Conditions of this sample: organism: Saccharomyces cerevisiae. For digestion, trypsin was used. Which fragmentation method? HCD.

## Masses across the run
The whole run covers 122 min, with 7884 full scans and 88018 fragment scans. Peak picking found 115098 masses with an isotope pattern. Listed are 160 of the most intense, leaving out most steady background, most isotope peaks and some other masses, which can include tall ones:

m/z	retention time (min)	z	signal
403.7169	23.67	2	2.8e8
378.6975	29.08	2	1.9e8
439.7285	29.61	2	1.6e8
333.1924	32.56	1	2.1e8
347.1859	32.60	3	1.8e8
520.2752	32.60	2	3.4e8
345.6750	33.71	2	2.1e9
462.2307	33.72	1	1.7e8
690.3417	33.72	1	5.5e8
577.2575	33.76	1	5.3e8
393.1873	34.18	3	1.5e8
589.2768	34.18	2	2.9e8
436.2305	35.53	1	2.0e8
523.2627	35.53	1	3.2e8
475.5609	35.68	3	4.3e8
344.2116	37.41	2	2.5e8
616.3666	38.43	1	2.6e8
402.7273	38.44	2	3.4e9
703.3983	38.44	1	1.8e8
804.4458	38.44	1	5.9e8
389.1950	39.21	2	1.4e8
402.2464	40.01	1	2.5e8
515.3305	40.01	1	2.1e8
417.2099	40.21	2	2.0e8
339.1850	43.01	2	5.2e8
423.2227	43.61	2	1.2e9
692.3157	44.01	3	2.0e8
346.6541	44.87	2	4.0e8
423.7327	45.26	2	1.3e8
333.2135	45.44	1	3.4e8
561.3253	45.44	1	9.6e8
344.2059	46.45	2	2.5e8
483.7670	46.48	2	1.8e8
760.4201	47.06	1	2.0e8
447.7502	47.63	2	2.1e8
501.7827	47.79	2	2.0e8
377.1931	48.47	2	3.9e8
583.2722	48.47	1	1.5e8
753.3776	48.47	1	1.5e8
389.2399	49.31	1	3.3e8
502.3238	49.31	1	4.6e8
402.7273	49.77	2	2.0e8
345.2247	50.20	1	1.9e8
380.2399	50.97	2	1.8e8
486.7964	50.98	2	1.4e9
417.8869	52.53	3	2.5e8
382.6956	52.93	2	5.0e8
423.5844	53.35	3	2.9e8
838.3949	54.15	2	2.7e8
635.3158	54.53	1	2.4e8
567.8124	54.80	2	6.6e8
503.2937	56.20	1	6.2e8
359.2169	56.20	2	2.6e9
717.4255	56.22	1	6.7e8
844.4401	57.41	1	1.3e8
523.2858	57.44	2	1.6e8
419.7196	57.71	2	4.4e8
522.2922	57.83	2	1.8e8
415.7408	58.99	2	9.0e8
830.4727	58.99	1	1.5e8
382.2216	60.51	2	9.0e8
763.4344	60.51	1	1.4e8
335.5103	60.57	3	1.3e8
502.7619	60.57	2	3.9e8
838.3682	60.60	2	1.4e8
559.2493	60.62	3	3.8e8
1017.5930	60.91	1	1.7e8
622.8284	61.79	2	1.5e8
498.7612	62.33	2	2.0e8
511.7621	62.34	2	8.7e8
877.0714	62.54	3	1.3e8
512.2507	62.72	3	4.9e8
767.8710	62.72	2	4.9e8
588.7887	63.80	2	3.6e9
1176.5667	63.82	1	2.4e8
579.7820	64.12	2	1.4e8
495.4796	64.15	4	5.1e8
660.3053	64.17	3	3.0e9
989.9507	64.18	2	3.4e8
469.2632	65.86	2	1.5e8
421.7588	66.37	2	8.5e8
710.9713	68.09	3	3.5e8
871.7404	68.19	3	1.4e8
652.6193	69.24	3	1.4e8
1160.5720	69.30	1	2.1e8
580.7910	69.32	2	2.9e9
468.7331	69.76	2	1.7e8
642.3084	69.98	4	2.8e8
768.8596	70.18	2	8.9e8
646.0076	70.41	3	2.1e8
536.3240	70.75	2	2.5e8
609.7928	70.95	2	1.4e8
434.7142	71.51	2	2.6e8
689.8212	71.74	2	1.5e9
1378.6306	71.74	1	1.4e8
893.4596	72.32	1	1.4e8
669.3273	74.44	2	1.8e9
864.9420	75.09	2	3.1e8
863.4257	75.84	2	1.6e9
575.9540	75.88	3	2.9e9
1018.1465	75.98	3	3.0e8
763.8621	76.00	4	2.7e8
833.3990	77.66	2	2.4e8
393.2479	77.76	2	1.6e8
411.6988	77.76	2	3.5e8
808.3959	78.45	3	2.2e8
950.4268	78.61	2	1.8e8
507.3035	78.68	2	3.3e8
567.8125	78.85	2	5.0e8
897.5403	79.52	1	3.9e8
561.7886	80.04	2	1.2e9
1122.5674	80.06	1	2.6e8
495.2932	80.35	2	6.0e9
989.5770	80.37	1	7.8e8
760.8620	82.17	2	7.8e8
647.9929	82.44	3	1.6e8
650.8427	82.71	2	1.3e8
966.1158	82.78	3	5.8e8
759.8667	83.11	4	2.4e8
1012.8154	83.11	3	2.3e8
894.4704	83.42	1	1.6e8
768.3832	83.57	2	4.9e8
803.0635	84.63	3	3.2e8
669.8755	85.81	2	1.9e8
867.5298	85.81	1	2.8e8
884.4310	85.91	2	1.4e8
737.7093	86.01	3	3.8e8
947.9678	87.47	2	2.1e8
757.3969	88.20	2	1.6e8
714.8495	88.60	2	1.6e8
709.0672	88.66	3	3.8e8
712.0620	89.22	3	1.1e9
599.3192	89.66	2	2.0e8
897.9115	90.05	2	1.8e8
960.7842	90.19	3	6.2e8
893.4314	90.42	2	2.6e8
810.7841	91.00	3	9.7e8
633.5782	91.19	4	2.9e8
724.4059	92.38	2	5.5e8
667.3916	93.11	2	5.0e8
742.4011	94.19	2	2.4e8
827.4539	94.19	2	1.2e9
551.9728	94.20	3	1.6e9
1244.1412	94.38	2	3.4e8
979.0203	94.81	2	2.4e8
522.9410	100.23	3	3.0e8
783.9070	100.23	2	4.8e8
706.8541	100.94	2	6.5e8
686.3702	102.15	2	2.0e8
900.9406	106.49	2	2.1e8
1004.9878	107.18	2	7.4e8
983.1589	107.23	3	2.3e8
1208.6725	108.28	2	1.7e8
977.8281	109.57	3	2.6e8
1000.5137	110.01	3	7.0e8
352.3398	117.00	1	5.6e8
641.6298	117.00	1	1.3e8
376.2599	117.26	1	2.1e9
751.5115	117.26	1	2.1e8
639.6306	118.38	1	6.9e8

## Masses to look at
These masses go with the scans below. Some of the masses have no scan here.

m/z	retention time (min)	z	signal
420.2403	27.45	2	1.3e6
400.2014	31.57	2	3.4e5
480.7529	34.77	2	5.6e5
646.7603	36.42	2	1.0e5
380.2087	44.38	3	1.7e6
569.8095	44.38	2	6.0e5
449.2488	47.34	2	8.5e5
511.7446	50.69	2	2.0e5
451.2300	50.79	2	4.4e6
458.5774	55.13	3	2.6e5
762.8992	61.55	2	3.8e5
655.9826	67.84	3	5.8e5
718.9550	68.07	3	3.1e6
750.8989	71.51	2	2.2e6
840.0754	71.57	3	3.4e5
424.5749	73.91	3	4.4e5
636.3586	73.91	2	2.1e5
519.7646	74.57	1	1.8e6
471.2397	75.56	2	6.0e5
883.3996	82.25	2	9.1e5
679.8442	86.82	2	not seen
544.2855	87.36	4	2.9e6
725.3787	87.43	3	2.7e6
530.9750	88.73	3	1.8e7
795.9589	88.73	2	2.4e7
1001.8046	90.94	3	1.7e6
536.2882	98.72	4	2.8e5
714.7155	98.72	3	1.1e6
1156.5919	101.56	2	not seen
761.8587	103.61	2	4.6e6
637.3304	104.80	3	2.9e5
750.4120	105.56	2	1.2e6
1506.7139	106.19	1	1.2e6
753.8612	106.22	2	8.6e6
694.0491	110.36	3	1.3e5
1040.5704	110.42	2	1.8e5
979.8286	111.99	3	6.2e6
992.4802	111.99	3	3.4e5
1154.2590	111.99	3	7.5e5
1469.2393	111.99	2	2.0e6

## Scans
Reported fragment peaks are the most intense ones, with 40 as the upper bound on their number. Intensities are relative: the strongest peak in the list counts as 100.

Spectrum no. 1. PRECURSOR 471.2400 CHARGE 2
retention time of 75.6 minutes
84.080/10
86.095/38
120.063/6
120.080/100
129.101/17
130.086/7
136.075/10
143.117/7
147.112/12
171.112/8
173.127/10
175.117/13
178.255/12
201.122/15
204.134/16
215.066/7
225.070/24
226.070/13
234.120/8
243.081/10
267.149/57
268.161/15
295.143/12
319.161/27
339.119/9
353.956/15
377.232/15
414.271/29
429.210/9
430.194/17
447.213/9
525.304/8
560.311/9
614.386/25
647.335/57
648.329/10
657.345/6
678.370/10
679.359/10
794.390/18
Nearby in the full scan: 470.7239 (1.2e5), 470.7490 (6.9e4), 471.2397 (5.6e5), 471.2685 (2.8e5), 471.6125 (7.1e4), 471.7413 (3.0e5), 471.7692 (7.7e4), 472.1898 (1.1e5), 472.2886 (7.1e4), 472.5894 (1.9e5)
Peptide call: FFSIQN[Deamidated]GK, 99%
Peak assignments:
- imm(K-17), 84.080
- imm(L/I), 86.095
- imm(F), 120.080
- y1-18, 129.101
- y1-17, 130.086
- y1, 147.112
- int SI-28, 173.127
- int SI, 201.122
- y2, 204.134
- a2, 267.149
- b2, 295.143
- y3, 319.161
- y4-18, 429.210
- y4-17, 430.194
- y4, 447.213
- y5, 560.311
- y6, 647.335
- y7, 794.390

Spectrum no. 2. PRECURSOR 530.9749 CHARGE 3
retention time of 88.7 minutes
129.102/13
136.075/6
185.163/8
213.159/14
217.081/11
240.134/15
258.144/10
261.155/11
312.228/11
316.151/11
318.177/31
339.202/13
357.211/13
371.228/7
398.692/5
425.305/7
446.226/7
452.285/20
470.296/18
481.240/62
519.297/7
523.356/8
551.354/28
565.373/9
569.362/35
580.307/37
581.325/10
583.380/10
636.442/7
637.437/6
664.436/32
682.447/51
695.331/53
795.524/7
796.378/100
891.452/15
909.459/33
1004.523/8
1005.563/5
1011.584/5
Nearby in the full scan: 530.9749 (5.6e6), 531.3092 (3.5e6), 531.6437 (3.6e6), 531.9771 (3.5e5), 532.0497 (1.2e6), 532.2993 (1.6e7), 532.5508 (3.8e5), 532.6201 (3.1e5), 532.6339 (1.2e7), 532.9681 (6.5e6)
Peptide call: EKVIVILTDVYGNK, 99%
Peak assignments:
- y1-18, 129.102
- imm(Y), 136.075
- int VI-28, 185.163
- int VI, 213.159
- int TD, 217.081
- b2-18, 240.134
- b2, 258.144
- y2, 261.155
- int VIV, 312.228
- int TDV, 316.151
- y3, 318.177
- b3-18, 339.202
- b3, 357.211
- y7^2, 398.692
- y8-18^2, 446.226
- b4-18, 452.285
- b4, 470.296
- y4, 481.240
- b5-18, 551.354
- b5, 569.362
- y5, 580.307
- b6-18, 664.436
- b6, 682.447
- y6, 695.331
- b7, 795.524
- y7, 796.378
- y8-18, 891.452
- y8, 909.459
- y9-18, 1004.523

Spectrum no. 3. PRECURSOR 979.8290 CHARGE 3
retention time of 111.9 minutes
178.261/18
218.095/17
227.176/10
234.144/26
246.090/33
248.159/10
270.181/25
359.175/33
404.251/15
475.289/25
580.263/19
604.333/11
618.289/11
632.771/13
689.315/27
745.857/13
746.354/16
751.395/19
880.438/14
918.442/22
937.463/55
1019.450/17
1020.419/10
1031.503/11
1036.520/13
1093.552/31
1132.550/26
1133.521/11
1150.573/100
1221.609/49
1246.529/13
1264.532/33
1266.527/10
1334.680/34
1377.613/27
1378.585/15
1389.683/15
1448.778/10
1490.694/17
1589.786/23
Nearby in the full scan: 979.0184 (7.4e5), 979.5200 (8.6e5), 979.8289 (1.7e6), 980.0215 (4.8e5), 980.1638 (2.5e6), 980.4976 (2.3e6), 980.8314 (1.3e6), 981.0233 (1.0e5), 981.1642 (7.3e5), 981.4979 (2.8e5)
Peptide call: NMITGTSQADC[+71.0371]AILIIAGGVGEFEAGISK, 90%
Peak assignments:
- a2, 218.095
- int IL, 227.176
- y2, 234.144
- b2, 246.090
- b3, 359.175
- y4, 404.251
- y5, 475.289
- y6, 604.333
- b6, 618.289
- y7, 751.395
- y8, 880.438
- y9, 937.463
- b10, 1019.450
- y10, 1036.520
- y11, 1093.552
- y12-18, 1132.550
- y12, 1150.573
- y13, 1221.609
- b12-18, 1246.529
- b12, 1264.532
- y14, 1334.680
- b13, 1377.613
- b14, 1490.694

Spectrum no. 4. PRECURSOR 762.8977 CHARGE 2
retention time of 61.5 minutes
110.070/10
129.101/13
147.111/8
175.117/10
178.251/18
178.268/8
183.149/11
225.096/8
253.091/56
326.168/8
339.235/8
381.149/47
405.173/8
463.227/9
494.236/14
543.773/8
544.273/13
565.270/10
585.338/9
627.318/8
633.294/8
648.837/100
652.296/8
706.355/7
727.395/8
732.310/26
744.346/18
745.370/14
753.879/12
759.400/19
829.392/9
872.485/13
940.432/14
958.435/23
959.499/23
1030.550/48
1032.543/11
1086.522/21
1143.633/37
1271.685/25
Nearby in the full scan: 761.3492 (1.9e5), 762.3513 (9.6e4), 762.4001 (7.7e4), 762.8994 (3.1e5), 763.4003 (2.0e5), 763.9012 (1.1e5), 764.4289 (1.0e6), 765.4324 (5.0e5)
Peptide call: LDPLKEEDSTHLK, 99%
Peak assignments:
- imm(H), 110.070
- y1-18, 129.101
- y1, 147.111
- b3, 326.168
- int PLK, 339.235
- y9^2, 543.773
- y5, 585.338
- b11^2, 633.294
- y11^2, 648.837
- y12^2, 706.355
- p-18^2, 753.879
- y7, 829.392
- y8-18, 940.432
- y8, 958.435
- y9, 1086.522

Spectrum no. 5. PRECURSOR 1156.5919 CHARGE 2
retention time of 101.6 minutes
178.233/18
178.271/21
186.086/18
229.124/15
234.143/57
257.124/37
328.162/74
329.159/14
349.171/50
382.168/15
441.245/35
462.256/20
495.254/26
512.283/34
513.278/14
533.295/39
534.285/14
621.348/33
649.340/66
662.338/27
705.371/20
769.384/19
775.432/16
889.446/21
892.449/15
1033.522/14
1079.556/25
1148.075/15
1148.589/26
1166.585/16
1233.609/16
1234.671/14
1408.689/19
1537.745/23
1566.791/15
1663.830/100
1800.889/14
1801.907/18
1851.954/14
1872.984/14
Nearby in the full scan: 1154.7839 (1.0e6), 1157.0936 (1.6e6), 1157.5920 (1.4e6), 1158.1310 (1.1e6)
Peptide call: NAAAIAHPSFVSIEEIEAIDSK, 99%
Peak assignments:
- b2, 186.086
- y2, 234.143
- b3, 257.124
- b4, 328.162
- y3, 349.171
- b5, 441.245
- y4, 462.256
- b6-17, 495.254
- b6, 512.283
- y5, 533.295
- a7, 621.348
- b7, 649.340
- y6, 662.338
- b15^2, 769.384
- y7, 775.432
- y16-17^2, 892.449
- y9, 1033.522
- b11, 1079.556
- p-17^2, 1148.075
- b12-18, 1148.589
- b12, 1166.585
- y11, 1233.609
- b15, 1537.745
- y14, 1566.791
- y15, 1663.830
- y16, 1800.889
- y16+i, 1801.907

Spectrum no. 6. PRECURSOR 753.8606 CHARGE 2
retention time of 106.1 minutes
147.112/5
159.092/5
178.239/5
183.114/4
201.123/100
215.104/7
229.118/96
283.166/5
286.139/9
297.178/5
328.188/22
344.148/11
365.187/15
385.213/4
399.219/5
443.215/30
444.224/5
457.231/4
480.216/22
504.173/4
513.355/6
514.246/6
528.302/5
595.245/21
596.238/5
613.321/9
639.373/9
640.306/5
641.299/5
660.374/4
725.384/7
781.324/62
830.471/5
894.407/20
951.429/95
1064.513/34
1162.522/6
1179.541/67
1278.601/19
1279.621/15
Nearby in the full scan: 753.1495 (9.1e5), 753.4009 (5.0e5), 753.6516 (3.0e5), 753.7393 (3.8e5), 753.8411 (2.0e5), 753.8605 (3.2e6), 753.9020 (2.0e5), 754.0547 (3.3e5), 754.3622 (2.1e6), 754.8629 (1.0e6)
Peptide call: DLVDLGIWDDSMK, 98%
Peak assignments:
- y1, 147.112
- imm(W), 159.092
- a2, 201.123
- int VD, 215.104
- b2, 229.118
- int DLG, 286.139
- b3, 328.188
- y3, 365.187
- int VDLG, 385.213
- b4, 443.215
- y4, 480.216
- int WDDS, 504.173
- y5, 595.245
- b6, 613.321
- y6, 781.324
- y7, 894.407
- y8, 951.429
- y9, 1064.513
- y10-17, 1162.522
- y10, 1179.541
- y11, 1278.601

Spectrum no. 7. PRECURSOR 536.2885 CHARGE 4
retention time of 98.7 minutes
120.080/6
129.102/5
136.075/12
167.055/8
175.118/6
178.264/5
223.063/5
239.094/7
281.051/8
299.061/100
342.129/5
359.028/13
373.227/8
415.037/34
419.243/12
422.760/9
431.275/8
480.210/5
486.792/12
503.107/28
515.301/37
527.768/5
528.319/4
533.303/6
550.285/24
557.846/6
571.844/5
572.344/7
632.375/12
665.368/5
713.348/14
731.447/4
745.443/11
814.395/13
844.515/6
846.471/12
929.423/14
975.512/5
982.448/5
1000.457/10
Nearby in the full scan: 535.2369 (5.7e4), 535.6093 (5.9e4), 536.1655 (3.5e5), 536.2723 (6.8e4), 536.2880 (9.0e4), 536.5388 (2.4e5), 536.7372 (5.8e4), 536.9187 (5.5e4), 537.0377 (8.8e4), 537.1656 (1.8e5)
Peptide call: HRPIALGVQGLADTYMMLR, 99%
Peak assignments:
- imm(Y), 136.075
- y1, 175.118
- b7^2, 373.227
- y3, 419.243
- b8^2, 422.760
- b9^2, 486.792
- b10^2, 515.301
- y4, 550.285
- b11^2, 571.844
- y5, 713.348
- b7, 745.443
- y6, 814.395
- b8, 844.515
- y7, 929.423
- b18-18^2, 975.512
- y8-18, 982.448
- y8, 1000.457

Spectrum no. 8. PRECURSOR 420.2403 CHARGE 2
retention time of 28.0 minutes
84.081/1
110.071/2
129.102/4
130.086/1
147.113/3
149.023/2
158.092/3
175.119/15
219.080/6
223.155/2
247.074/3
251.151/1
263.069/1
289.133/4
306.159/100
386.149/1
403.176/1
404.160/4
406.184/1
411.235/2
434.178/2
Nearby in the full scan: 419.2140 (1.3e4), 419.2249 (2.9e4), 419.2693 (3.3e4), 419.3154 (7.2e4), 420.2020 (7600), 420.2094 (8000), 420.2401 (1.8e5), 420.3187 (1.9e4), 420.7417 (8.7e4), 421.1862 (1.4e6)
Peptide call: ENAHLKK, 60%; alternatively something unlisted, 40%
Peak assignments:
- imm(K-17), 84.081
- imm(H), 110.071
- y1-18, 129.102
- y1-17, 130.086
- y1, 147.113
- p-18^2, 411.235
- b4-18, 434.178

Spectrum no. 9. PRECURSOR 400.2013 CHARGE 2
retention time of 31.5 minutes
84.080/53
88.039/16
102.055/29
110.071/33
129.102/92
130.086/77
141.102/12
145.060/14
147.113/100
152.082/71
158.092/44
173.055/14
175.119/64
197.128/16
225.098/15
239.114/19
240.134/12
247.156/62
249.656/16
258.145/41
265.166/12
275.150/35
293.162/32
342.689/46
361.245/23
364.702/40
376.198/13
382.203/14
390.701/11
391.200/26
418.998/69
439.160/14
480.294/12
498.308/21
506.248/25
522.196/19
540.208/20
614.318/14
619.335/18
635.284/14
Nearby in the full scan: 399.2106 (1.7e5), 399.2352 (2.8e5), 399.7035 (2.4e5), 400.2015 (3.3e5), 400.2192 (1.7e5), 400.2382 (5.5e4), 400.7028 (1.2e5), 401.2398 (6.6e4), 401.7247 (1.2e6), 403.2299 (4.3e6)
Peptide call: DGEHTLK, 99%
Peak assignments:
- imm(K-17), 84.080
- a1, 88.039
- imm(E), 102.055
- imm(H), 110.071
- y1-18, 129.102
- y1-17, 130.086
- a2, 145.060
- y1, 147.113
- b2, 173.055
- y4^2, 249.656
- y6^2, 342.689
- y3, 361.245
- p-18^2, 391.200
- b4, 439.160
- y4-18, 480.294
- y4, 498.308
- b5-18, 522.196
- b5, 540.208
- b6-18, 635.284

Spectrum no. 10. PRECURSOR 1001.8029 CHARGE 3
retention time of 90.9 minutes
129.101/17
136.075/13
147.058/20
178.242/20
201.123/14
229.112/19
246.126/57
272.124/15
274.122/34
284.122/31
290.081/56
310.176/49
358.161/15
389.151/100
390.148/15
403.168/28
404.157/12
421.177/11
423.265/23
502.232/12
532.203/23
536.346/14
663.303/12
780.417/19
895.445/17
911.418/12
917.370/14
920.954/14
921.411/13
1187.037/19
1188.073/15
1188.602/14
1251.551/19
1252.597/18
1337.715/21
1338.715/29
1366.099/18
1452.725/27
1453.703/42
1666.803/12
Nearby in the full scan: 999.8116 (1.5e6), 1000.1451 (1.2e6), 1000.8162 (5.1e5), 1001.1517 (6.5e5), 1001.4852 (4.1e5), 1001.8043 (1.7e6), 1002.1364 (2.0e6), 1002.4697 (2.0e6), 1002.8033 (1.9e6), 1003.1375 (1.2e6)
Peptide call: VC[+71.0371]DIEYEQLC[+71.0371]NVDSKDINEDILYK, 90%
Peak assignments:
- imm(Y), 136.075
- a2, 246.126
- b2, 274.122
- y2, 310.176
- int DIE, 358.161
- b3, 389.151
- int C[+71.0371]DI, 403.168
- y3, 423.265
- b4, 502.232
- y4, 536.346
- y6, 780.417
- y11, 1337.715
- y11+i, 1338.715
- y12, 1452.725

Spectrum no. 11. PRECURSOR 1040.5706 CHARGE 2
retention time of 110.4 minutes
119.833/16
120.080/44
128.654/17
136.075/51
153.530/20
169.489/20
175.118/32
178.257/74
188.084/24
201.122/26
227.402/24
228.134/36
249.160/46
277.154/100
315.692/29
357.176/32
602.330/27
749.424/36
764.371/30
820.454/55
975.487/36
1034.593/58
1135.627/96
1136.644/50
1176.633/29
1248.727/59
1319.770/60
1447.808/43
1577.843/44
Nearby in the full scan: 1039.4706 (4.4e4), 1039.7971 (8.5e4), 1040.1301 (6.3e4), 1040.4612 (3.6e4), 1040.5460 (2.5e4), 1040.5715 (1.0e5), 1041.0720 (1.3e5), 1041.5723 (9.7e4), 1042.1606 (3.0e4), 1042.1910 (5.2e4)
Peptide call: LYVQEQALTTIAFIAEAAK, 90%
Peak assignments:
- imm(F), 120.080
- imm(Y), 136.075
- y2-17, 201.122
- int VQ, 228.134
- a2, 249.160
- b2, 277.154
- int VQE, 357.176
- y7, 749.424
- y8, 820.454
- y10, 1034.593
- y11, 1135.627
- y12, 1248.727
- y13, 1319.770
- y14, 1447.808

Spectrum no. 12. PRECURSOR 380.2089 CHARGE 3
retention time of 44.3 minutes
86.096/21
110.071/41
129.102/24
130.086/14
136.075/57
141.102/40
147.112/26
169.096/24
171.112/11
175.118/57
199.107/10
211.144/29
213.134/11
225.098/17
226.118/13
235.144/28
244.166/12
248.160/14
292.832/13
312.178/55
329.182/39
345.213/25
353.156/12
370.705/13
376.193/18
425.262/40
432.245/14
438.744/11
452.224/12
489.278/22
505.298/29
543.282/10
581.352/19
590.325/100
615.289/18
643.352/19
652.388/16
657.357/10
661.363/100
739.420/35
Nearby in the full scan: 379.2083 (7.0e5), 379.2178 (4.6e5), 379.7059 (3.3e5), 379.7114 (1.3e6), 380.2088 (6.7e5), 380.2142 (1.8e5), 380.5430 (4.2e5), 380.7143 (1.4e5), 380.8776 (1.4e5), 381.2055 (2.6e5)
Peptide call: YVHSAGVIHR, 99%
Peak assignments:
- imm(L/I), 86.096
- imm(H), 110.071
- imm(Y), 136.075
- y1, 175.118
- y3^2, 213.134
- a2, 235.144
- y8^3, 292.832
- y2, 312.178
- int HSAG, 353.156
- y3, 425.262
- y8^2, 438.744
- y5, 581.352
- b6, 615.289
- y6, 652.388
- y7, 739.420

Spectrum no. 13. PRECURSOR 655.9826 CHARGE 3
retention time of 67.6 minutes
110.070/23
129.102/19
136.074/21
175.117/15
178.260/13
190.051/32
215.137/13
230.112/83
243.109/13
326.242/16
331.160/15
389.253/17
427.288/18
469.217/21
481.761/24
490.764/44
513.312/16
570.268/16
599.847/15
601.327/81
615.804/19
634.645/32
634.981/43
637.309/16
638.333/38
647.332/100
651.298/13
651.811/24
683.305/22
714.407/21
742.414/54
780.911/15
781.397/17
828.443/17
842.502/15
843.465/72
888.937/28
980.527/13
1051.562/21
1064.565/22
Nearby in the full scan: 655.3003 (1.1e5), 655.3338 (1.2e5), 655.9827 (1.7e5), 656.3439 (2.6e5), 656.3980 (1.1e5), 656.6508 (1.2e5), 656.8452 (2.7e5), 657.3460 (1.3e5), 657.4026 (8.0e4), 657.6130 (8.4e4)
Peptide call: [Acetyl]-M[Oxidation]DTSHEIHDKIPDTLR, 90%
Peak assignments:
- imm(H), 110.070
- y1, 175.117
- b1, 190.051
- y3, 389.253
- y5, 601.327
- p-64^3, 634.645
- p-64^3+i, 634.981
- b11^2, 683.305
- y6, 714.407
- y13^2, 780.911
- y7, 842.502
- y15^2, 888.937

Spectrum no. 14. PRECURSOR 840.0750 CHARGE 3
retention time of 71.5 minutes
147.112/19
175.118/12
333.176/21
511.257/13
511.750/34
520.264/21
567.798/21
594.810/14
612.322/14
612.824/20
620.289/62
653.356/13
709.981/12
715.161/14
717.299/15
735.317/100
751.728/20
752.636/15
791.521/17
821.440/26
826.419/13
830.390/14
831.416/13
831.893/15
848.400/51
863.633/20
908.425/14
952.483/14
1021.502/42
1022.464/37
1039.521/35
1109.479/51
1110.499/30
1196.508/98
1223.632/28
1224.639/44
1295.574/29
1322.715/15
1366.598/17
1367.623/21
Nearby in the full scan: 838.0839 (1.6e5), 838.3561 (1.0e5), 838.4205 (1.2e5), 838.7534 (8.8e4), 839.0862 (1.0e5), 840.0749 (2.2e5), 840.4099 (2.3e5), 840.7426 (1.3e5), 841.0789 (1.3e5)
Peptide call: LTSLHTGNQSLAVSSC[+71.0371]LN[+0.9840]GTEGEK, 90%
Peak assignments:
- y1, 147.112
- y3, 333.176
- b10-18^2, 511.257
- b10-17^2, 511.750
- b10^2, 520.264
- b11-18^2, 567.798
- b12^2, 612.322
- b12^2+i, 612.824
- y6, 620.289
- b6, 653.356
- y7-18, 717.299
- y7, 735.317
- y8-18, 830.390
- y8, 848.400
- b9, 952.483
- b10-18, 1021.502
- y9, 1022.464
- b10, 1039.521
- y10, 1109.479
- y11, 1196.508
- b12, 1223.632
- y12, 1295.574
- b13, 1322.715
- y13, 1366.598

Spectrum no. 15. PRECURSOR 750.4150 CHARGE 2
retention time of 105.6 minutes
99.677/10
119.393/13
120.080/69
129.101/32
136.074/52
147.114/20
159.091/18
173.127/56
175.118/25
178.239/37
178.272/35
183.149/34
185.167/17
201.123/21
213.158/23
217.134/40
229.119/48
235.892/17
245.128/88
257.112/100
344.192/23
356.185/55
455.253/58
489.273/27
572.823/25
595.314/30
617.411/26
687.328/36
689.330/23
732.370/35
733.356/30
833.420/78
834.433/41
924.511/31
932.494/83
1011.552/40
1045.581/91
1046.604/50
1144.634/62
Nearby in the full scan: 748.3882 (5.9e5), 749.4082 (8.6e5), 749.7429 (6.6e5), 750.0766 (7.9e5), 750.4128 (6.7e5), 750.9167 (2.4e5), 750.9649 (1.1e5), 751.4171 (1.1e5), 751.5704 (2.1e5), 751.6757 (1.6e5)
Peptide call: [Acetyl]-DVVVLVTHGIYSR, 70%; alternatively something unlisted, 30%
Peak assignments:
- imm(Y), 136.074
- int VT-28, 173.127
- y1, 175.118
- int VT, 201.123
- int VL, 213.158
- a2, 229.119
- y2-17, 245.128
- b2, 257.112
- b3, 356.185
- b4, 455.253
- y10^2, 572.823
- y5, 595.314
- y6, 732.370
- y7, 833.420
- y8, 932.494
- y9, 1045.581
- y10, 1144.634

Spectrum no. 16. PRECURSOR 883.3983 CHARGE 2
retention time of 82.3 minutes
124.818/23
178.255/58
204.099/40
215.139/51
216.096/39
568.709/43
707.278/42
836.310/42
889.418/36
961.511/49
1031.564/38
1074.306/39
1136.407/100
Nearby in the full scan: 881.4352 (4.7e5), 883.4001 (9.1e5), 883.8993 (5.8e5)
Peptide call: M[Oxidation]QSDTQEANDIVTLAN, 80%; alternatively something unlisted, 20%
Peak assignments:
- y2, 204.099
- b6, 707.278
- b7, 836.310
- b10, 1136.407

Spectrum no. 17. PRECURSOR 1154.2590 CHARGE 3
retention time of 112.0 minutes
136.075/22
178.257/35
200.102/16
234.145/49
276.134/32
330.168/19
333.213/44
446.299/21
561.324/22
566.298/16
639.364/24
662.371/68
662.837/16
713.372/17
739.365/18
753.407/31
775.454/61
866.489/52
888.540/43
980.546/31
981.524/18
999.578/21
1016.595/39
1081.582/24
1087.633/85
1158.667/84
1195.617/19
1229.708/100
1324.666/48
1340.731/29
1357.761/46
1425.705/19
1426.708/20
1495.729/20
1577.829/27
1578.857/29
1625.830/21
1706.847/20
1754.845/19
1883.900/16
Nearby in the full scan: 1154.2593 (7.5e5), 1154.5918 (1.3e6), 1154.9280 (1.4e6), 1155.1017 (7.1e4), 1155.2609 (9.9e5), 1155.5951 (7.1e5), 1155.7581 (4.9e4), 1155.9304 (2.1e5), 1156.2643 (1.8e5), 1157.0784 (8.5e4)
Peptide call: FQIIHNINTNETSLEEGYQAAAQIITDIVSK, 99%
Peak assignments:
- imm(Y), 136.075
- int QA, 200.102
- y2, 234.145
- b2, 276.134
- int SLE, 330.168
- y3, 333.213
- y4, 446.299
- y5, 561.324
- b5, 639.364
- y6, 662.371
- b11^2, 662.837
- b12^2, 713.372
- b6, 753.407
- y7, 775.454
- b7, 866.489
- y8, 888.540
- b8, 980.546
- y9-17, 999.578
- y9, 1016.595
- b9, 1081.582
- y10, 1087.633
- y11, 1158.667
- b10, 1195.617
- y12, 1229.708
- b11, 1324.666
- y13-17, 1340.731
- y13, 1357.761
- b12, 1425.705
- b12+i, 1426.708
- b13-17, 1495.729
- y15, 1577.829
- b14, 1625.830
- b15, 1754.845
- b16, 1883.900

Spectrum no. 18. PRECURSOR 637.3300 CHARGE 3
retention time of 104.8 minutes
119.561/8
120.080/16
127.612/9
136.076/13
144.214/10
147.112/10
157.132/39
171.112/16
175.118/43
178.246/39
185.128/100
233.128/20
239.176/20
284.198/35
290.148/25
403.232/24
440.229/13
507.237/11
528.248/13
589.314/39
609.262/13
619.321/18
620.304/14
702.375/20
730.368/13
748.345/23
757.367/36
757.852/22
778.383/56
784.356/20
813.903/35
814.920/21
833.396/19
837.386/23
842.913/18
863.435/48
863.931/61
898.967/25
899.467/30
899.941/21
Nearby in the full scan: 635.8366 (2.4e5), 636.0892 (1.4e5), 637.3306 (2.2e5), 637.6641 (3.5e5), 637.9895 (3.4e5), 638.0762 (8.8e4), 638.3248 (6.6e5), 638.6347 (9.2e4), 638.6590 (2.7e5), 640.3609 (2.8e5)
Peptide call: IAVAPYGGTLNELWLDR and a sodium ion in place of a proton (+21.982 Da), position not fixed by the fragments, 90%
Peak assignments:
- imm(Y), 136.076
- a2, 157.132
- int AV, 171.112
- y1, 175.118
- b2, 185.128
- b3, 284.198
- y2, 290.148
- y3, 403.232
- y4, 589.314
- y13^2, 778.383
- y14^2, 813.903
- y15^2, 863.435
- y15^2+i, 863.931

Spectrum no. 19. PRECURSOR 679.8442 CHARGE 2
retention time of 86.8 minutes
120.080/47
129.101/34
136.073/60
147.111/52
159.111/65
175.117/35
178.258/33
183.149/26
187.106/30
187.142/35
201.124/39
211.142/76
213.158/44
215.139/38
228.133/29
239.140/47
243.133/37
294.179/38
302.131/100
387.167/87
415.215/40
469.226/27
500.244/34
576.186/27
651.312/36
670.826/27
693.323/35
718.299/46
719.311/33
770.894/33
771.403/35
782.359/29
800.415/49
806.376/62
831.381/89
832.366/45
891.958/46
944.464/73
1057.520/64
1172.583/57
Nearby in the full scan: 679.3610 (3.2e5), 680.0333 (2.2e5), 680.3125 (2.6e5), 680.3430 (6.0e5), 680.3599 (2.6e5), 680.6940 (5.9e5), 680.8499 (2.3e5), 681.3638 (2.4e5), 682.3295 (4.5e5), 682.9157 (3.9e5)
Peptide call: SVDILLEMC[+71.0371]HK, 90%
Peak assignments:
- y1-18, 129.101
- y1, 147.111
- a2, 159.111
- b2, 187.106
- b3, 302.131
- b4, 415.215
- p-18^2, 670.826
- y5, 718.299
- y6, 831.381
- y7, 944.464
- y9, 1172.583

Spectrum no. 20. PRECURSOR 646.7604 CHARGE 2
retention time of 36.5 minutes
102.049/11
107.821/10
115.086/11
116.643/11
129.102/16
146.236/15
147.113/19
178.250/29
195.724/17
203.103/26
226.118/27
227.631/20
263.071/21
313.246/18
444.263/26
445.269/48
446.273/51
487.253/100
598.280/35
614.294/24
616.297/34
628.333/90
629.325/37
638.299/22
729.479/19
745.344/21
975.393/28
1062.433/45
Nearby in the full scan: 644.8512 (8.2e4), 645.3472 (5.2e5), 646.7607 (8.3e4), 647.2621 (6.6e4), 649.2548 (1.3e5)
Peptide call: ETSDDEEPQDK, 99%
Peak assignments:
- y1-18, 129.102
- y1, 147.113
- a2, 203.103
- y4, 487.253
- y5-18, 598.280
- y5, 616.297
- y6, 745.344
- y8, 975.393
- y9, 1062.433

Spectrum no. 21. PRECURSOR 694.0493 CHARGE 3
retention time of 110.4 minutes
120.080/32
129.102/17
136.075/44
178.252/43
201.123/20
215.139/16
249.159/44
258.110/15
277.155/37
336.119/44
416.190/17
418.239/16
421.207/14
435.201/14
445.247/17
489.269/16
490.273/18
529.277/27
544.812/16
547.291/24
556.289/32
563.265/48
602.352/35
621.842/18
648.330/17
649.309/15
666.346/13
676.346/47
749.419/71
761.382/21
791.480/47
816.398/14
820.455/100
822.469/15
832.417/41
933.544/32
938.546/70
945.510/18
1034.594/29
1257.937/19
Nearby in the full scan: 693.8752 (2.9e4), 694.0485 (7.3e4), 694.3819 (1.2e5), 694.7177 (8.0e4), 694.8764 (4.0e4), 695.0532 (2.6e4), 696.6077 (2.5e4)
Same neutral mass as scan 11, in a different charge state and at about the same time. The peaks in common include scan 11's b2, y7, y8 and y10.
Peptide call: LYVQEQALTTIAFIAEAAK, 99%
Peak assignments:
- imm(F), 120.080
- y1-18, 129.102
- imm(Y), 136.075
- y2-17, 201.123
- int LT, 215.139
- a2, 249.159
- int QE, 258.110
- b2, 277.155
- y5, 489.269
- y6, 602.352
- y7, 749.419
- b6, 761.382
- y8, 820.455
- b7, 832.417
- y9, 933.544
- b8, 945.510
- y10, 1034.594

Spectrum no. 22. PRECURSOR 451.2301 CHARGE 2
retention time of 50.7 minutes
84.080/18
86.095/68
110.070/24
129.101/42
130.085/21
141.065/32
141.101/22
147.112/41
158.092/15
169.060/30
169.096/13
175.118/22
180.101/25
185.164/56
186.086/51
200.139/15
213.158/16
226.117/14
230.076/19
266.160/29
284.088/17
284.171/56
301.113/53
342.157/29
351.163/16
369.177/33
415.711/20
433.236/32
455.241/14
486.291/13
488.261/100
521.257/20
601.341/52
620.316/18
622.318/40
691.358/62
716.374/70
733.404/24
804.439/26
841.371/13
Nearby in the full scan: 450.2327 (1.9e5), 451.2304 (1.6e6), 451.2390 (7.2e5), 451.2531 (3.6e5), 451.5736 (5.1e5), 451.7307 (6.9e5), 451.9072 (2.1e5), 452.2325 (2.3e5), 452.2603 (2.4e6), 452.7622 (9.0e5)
Peptide call: ANDIGFHK, 99%
Peak assignments:
- imm(K-17), 84.080
- imm(L/I), 86.095
- imm(H), 110.070
- y1-18, 129.101
- y1-17, 130.085
- y1, 147.112
- a2, 158.092
- b2-17, 169.060
- b2, 186.086
- int ND, 230.076
- y2-18, 266.160
- b3-17, 284.088
- y2, 284.171
- b3, 301.113
- int GFH, 342.157
- b7-18^2, 369.177
- y7^2, 415.711
- int IGFH, 455.241
- y4, 488.261
- y5, 601.341
- y6, 716.374

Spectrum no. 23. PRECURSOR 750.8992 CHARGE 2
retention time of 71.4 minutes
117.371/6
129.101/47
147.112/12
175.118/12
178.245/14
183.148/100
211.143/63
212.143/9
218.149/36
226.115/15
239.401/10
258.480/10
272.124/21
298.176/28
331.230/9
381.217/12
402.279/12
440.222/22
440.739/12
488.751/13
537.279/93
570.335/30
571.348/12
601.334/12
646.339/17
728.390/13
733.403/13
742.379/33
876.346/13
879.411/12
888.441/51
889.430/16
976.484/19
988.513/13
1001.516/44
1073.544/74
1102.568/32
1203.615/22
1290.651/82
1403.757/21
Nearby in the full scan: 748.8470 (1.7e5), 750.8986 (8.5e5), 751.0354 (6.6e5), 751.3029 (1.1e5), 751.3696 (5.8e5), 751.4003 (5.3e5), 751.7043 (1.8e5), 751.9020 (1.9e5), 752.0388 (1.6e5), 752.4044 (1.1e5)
Peptide call: PLSTTLNQDEAIAK, 99%
Peak assignments:
- y1-18, 129.101
- y1, 147.112
- a2, 183.148
- b2, 211.143
- y2, 218.149
- b3, 298.176
- y3, 331.230
- b4-18, 381.217
- y6, 646.339
- p-17^2, 742.379
- y8, 888.441
- y9, 1001.516
- y10, 1102.568
- y11, 1203.615
- y12, 1290.651

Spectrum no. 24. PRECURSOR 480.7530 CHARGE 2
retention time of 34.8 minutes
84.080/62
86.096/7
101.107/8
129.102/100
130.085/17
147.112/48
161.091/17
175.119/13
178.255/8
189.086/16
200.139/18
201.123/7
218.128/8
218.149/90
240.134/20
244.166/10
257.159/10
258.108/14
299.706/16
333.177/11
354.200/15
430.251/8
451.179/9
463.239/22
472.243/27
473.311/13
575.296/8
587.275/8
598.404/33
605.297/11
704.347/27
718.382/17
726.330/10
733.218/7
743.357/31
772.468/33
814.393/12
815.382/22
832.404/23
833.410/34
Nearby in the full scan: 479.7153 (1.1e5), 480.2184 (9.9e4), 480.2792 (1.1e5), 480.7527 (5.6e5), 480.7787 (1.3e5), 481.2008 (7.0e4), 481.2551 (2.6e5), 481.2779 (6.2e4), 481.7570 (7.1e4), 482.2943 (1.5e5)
Peptide call: KQEELDAK, 99%
Peak assignments:
- imm(K-17), 84.080
- imm(L/I), 86.096
- a1, 101.107
- y1-18, 129.102
- y1-17, 130.085
- y1, 147.112
- y2-18, 200.139
- y2-17, 201.123
- y2, 218.149
- b2-17, 240.134
- b2, 257.159
- int QE, 258.108
- y3, 333.177
- p-17^2, 472.243
- y6, 704.347
- b6-17, 726.330
- b6, 743.357
- b7, 814.393
- y7-17, 815.382
- y7, 832.404

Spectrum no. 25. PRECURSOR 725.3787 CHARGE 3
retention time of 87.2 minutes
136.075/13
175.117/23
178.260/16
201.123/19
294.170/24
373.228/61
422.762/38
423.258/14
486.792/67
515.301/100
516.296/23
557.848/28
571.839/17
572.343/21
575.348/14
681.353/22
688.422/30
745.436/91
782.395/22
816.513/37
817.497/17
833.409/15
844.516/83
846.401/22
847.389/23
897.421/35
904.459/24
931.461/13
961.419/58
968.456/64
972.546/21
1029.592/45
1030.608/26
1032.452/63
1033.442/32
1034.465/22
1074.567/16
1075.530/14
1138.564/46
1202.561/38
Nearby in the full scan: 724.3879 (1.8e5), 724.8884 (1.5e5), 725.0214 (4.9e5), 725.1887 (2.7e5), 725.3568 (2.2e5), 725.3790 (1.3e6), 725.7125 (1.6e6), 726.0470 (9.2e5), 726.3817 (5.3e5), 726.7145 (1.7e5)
Against scan 7, the neutral mass is about 31.99 Da heavier. Shared peaks include that scan's b7, b7^2, b8, b8^2, b9^2, b10^2, b11^2 and y1. Moved by the same mass: that scan's y6 to 846.401, y7 to 961.419, y8 to 1032.452.
Peptide call: HRPIALGVQGLADTYM[Oxidation]M[Oxidation]LR, 99%
Peak assignments:
- imm(Y), 136.075
- y1, 175.117
- b2, 294.170
- b7^2, 373.228
- b8^2, 422.762
- b9^2, 486.792
- b10^2, 515.301
- b11^2, 571.839
- b11^2+i, 572.343
- b5, 575.348
- b6, 688.422
- b7, 745.436
- b8, 844.516
- y6, 846.401
- y7-64, 897.421
- y7, 961.419
- y8-64, 968.456
- b10, 1029.592
- y8, 1032.452
- y10-64, 1138.564
- y10, 1202.561

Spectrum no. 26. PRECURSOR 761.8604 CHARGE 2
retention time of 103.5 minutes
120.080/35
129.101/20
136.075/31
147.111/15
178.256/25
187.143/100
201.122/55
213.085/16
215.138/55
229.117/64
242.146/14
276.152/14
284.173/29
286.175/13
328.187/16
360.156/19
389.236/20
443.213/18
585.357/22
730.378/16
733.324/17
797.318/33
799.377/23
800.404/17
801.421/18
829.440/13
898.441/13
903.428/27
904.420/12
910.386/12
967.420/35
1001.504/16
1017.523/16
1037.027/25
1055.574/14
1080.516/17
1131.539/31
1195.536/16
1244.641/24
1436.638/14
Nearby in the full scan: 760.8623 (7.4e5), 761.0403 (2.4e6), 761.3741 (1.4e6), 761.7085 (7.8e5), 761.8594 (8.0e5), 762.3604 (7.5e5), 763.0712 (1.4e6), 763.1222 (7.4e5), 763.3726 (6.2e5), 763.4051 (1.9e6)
Compared with scan 6, this peptide measures about 16.00 Da heavier. Shared peaks include that scan's b2, b3, b4 and y1. Moved by the same mass: that scan's y6 to 797.318, y7 to 910.386, y8 to 967.420, y9 to 1080.516, y10 to 1195.536.
Peptide call: DLVDLGIWDDSM[Oxidation]K, 99%
Peak assignments:
- y1, 147.111
- a2, 201.122
- b2, 229.117
- b3, 328.187
- b4, 443.213
- y6, 797.318
- y8-64, 903.428
- y7, 910.386
- y8, 967.420
- y9, 1080.516
- y10-64, 1131.539
- y10, 1195.536

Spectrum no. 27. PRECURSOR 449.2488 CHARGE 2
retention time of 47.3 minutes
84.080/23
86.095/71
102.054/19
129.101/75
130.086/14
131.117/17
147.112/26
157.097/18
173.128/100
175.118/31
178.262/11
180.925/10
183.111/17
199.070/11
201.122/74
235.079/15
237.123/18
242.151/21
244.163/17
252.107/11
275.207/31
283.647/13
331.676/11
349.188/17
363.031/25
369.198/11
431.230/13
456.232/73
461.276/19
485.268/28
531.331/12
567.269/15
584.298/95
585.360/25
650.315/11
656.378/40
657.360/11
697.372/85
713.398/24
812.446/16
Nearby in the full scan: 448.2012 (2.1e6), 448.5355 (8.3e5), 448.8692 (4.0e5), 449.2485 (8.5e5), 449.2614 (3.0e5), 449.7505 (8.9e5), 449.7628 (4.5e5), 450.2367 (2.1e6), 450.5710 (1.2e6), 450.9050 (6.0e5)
Peptide call: SLLQSGHR, 95%
Peak assignments:
- imm(L/I), 86.095
- a2, 173.128
- y1, 175.118
- b2-18, 183.111
- b2, 201.122
- int LQ, 242.151
- y6^2, 349.188
- y3, 369.198
- y4, 456.232
- y6, 697.372

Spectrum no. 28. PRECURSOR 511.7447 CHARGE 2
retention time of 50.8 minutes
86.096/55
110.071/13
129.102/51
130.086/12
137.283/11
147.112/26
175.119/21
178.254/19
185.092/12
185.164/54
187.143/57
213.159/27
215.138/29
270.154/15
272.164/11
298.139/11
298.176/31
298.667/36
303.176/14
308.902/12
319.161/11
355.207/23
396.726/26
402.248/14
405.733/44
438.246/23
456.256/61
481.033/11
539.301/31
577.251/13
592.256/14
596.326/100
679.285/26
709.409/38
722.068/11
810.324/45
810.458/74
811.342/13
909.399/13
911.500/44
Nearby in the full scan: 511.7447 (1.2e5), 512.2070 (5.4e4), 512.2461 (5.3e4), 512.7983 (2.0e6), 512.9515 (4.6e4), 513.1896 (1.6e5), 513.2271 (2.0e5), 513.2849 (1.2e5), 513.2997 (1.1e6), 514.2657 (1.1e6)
Peptide call: LVMSGSEDGK, 99%
Peak assignments:
- imm(L/I), 86.096
- y1-18, 129.102
- y1-17, 130.086
- y1, 147.112
- a2, 185.164
- b2, 213.159
- y3, 319.161
- y6, 592.256
- y7, 679.285
- y8, 810.324
- y9, 909.399

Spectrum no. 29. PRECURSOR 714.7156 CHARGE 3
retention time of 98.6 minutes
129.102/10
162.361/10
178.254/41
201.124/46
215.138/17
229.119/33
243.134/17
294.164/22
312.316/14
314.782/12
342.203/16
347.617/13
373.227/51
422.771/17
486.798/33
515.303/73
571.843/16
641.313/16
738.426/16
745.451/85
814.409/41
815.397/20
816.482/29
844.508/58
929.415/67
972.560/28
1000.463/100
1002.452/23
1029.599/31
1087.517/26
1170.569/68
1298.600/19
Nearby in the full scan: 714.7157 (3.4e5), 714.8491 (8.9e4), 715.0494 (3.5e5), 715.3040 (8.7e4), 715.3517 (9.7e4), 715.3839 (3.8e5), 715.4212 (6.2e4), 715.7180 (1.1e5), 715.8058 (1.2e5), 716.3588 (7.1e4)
The same neutral mass as scan 7, at another charge and at about the same time. Shared peaks include that scan's b7^2, b8, b9^2, b10^2, b11^2, y6, y7 and y8.
Peptide call: HRPIALGVQGLADTYMMLR, 90%
Peak assignments:
- b2, 294.164
- b7^2, 373.227
- b9^2, 486.798
- b10^2, 515.303
- b11^2, 571.843
- y11-17^2, 641.313
- b7, 745.451
- y6, 814.409
- b8, 844.508
- y7, 929.415
- b9, 972.560
- y8, 1000.463
- b10, 1029.599
- y10, 1170.569
- y11, 1298.600

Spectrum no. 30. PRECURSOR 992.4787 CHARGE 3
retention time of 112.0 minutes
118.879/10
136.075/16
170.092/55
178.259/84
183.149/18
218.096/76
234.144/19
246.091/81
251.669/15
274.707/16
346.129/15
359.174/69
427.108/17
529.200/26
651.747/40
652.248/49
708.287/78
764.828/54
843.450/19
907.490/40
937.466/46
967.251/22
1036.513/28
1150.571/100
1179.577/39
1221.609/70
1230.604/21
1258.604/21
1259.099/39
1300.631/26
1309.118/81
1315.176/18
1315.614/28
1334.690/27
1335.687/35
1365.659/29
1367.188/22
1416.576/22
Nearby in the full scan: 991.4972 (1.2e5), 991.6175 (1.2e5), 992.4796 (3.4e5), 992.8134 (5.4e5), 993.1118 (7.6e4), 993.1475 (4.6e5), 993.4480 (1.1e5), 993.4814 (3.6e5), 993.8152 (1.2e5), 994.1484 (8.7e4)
Peptide call: NMITGTSQADC[Propionamide]AILIIAGGVGEFEAGISK plus a potassium ion in place of a proton (+37.956 Da), site not determined, 40%; alternatively something unlisted, 60%
Peak assignments:
- a2, 218.096
- y2, 234.144
- b2, 246.091
- b3, 359.174
- y9, 937.466
- y10, 1036.513
- y12, 1150.571
- y23^2, 1179.577
- y13, 1221.609
- y25^2, 1258.604
- y25^2+i, 1259.099
- y26-17^2, 1300.631
- y26^2, 1309.118
- y14, 1334.690
- y14+i, 1335.687
- y27^2, 1365.659

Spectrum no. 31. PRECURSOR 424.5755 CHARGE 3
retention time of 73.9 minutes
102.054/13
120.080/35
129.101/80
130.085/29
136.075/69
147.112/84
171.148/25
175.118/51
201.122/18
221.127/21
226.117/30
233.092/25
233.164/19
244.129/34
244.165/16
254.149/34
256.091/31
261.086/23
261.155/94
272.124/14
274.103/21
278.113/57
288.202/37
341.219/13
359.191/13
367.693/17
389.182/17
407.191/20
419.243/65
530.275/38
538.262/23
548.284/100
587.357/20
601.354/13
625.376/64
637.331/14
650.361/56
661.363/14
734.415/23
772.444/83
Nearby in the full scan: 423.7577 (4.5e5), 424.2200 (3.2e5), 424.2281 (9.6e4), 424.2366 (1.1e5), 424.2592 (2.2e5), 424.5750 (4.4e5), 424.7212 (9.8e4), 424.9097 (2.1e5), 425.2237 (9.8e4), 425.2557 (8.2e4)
Peptide call: IGTDIFGARPPK, 90%
Peak assignments:
- imm(F), 120.080
- y1-18, 129.101
- y1-17, 130.085
- y1, 147.112
- y2, 244.165
- b3-18, 254.149
- int GTD-18, 256.091
- int GTD, 274.103
- y3, 341.219
- y6, 625.376
- y7, 772.444

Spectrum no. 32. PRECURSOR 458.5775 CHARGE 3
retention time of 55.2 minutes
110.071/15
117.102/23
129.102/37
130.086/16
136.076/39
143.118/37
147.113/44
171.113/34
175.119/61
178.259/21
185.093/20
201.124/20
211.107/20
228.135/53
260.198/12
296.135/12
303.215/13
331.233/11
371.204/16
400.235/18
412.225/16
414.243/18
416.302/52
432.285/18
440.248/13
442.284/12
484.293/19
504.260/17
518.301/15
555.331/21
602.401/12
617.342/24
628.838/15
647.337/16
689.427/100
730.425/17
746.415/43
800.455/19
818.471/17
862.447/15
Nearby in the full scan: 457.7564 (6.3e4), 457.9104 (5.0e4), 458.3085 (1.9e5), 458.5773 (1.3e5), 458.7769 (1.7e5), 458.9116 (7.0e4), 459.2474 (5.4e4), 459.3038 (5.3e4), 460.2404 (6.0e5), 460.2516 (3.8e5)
Peptide call: VQAVNSGYIASHK, 90%
Peak assignments:
- imm(H), 110.071
- y1-18, 129.102
- y1-17, 130.086
- imm(Y), 136.076
- y1, 147.113
- b2-17, 211.107
- b2, 228.135
- int ASH, 296.135
- y3, 371.204
- y5, 555.331
- y12-18^2, 628.838
- y8, 862.447

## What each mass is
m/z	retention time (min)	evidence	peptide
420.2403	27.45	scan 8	ENAHLKK (uncertain)
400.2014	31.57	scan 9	DGEHTLK
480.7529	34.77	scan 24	KQEELDAK
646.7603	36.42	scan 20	ETSDDEEPQDK
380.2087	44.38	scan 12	YVHSAGVIHR
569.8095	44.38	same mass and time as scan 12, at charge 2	YVHSAGVIHR
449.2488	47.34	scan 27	SLLQSGHR
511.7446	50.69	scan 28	LVMSGSEDGK
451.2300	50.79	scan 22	ANDIGFHK
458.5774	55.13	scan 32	VQAVNSGYIASHK
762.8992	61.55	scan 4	LDPLKEEDSTHLK
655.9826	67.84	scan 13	[Acetyl]-M[Oxidation]DTSHEIHDKIPDTLR
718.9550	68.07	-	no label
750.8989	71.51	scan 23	PLSTTLNQDEAIAK
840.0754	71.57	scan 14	LTSLHTGNQSLAVSSC[+71.0371]LN[+0.9840]GTEGEK
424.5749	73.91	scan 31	IGTDIFGARPPK
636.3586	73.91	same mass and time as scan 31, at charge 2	IGTDIFGARPPK
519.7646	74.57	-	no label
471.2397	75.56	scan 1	FFSIQN[Deamidated]GK
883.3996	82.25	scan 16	M[Oxidation]QSDTQEANDIVTLAN (uncertain)
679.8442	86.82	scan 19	SVDILLEMC[+71.0371]HK
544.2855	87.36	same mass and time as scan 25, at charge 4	HRPIALGVQGLADTYM[Oxidation]M[Oxidation]LR
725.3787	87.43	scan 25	HRPIALGVQGLADTYM[Oxidation]M[Oxidation]LR
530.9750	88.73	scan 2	EKVIVILTDVYGNK
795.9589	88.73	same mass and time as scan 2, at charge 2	EKVIVILTDVYGNK
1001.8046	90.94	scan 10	VC[+71.0371]DIEYEQLC[+71.0371]NVDSKDINEDILYK
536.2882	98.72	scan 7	HRPIALGVQGLADTYMMLR
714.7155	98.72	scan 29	HRPIALGVQGLADTYMMLR
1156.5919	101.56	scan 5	NAAAIAHPSFVSIEEIEAIDSK
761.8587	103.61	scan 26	DLVDLGIWDDSM[Oxidation]K
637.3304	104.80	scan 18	IAVAPYGGTLNELWLDR with a sodium ion in place of a proton (+21.982 Da) (unlocalised)
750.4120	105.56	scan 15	[Acetyl]-DVVVLVTHGIYSR (uncertain)
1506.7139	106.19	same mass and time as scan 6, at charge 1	DLVDLGIWDDSMK
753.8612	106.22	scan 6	DLVDLGIWDDSMK
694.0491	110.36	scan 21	LYVQEQALTTIAFIAEAAK
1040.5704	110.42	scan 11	LYVQEQALTTIAFIAEAAK
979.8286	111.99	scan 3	NMITGTSQADC[+71.0371]AILIIAGGVGEFEAGISK
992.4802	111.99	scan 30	NMITGTSQADC[Propionamide]AILIIAGGVGEFEAGISK with a potassium ion in place of a proton (+37.956 Da) (unlocalised) (only a guess)
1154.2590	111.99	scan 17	FQIIHNINTNETSLEEGYQAAAQIITDIVSK
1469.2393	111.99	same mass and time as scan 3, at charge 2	NMITGTSQADC[+71.0371]AILIIAGGVGEFEAGISK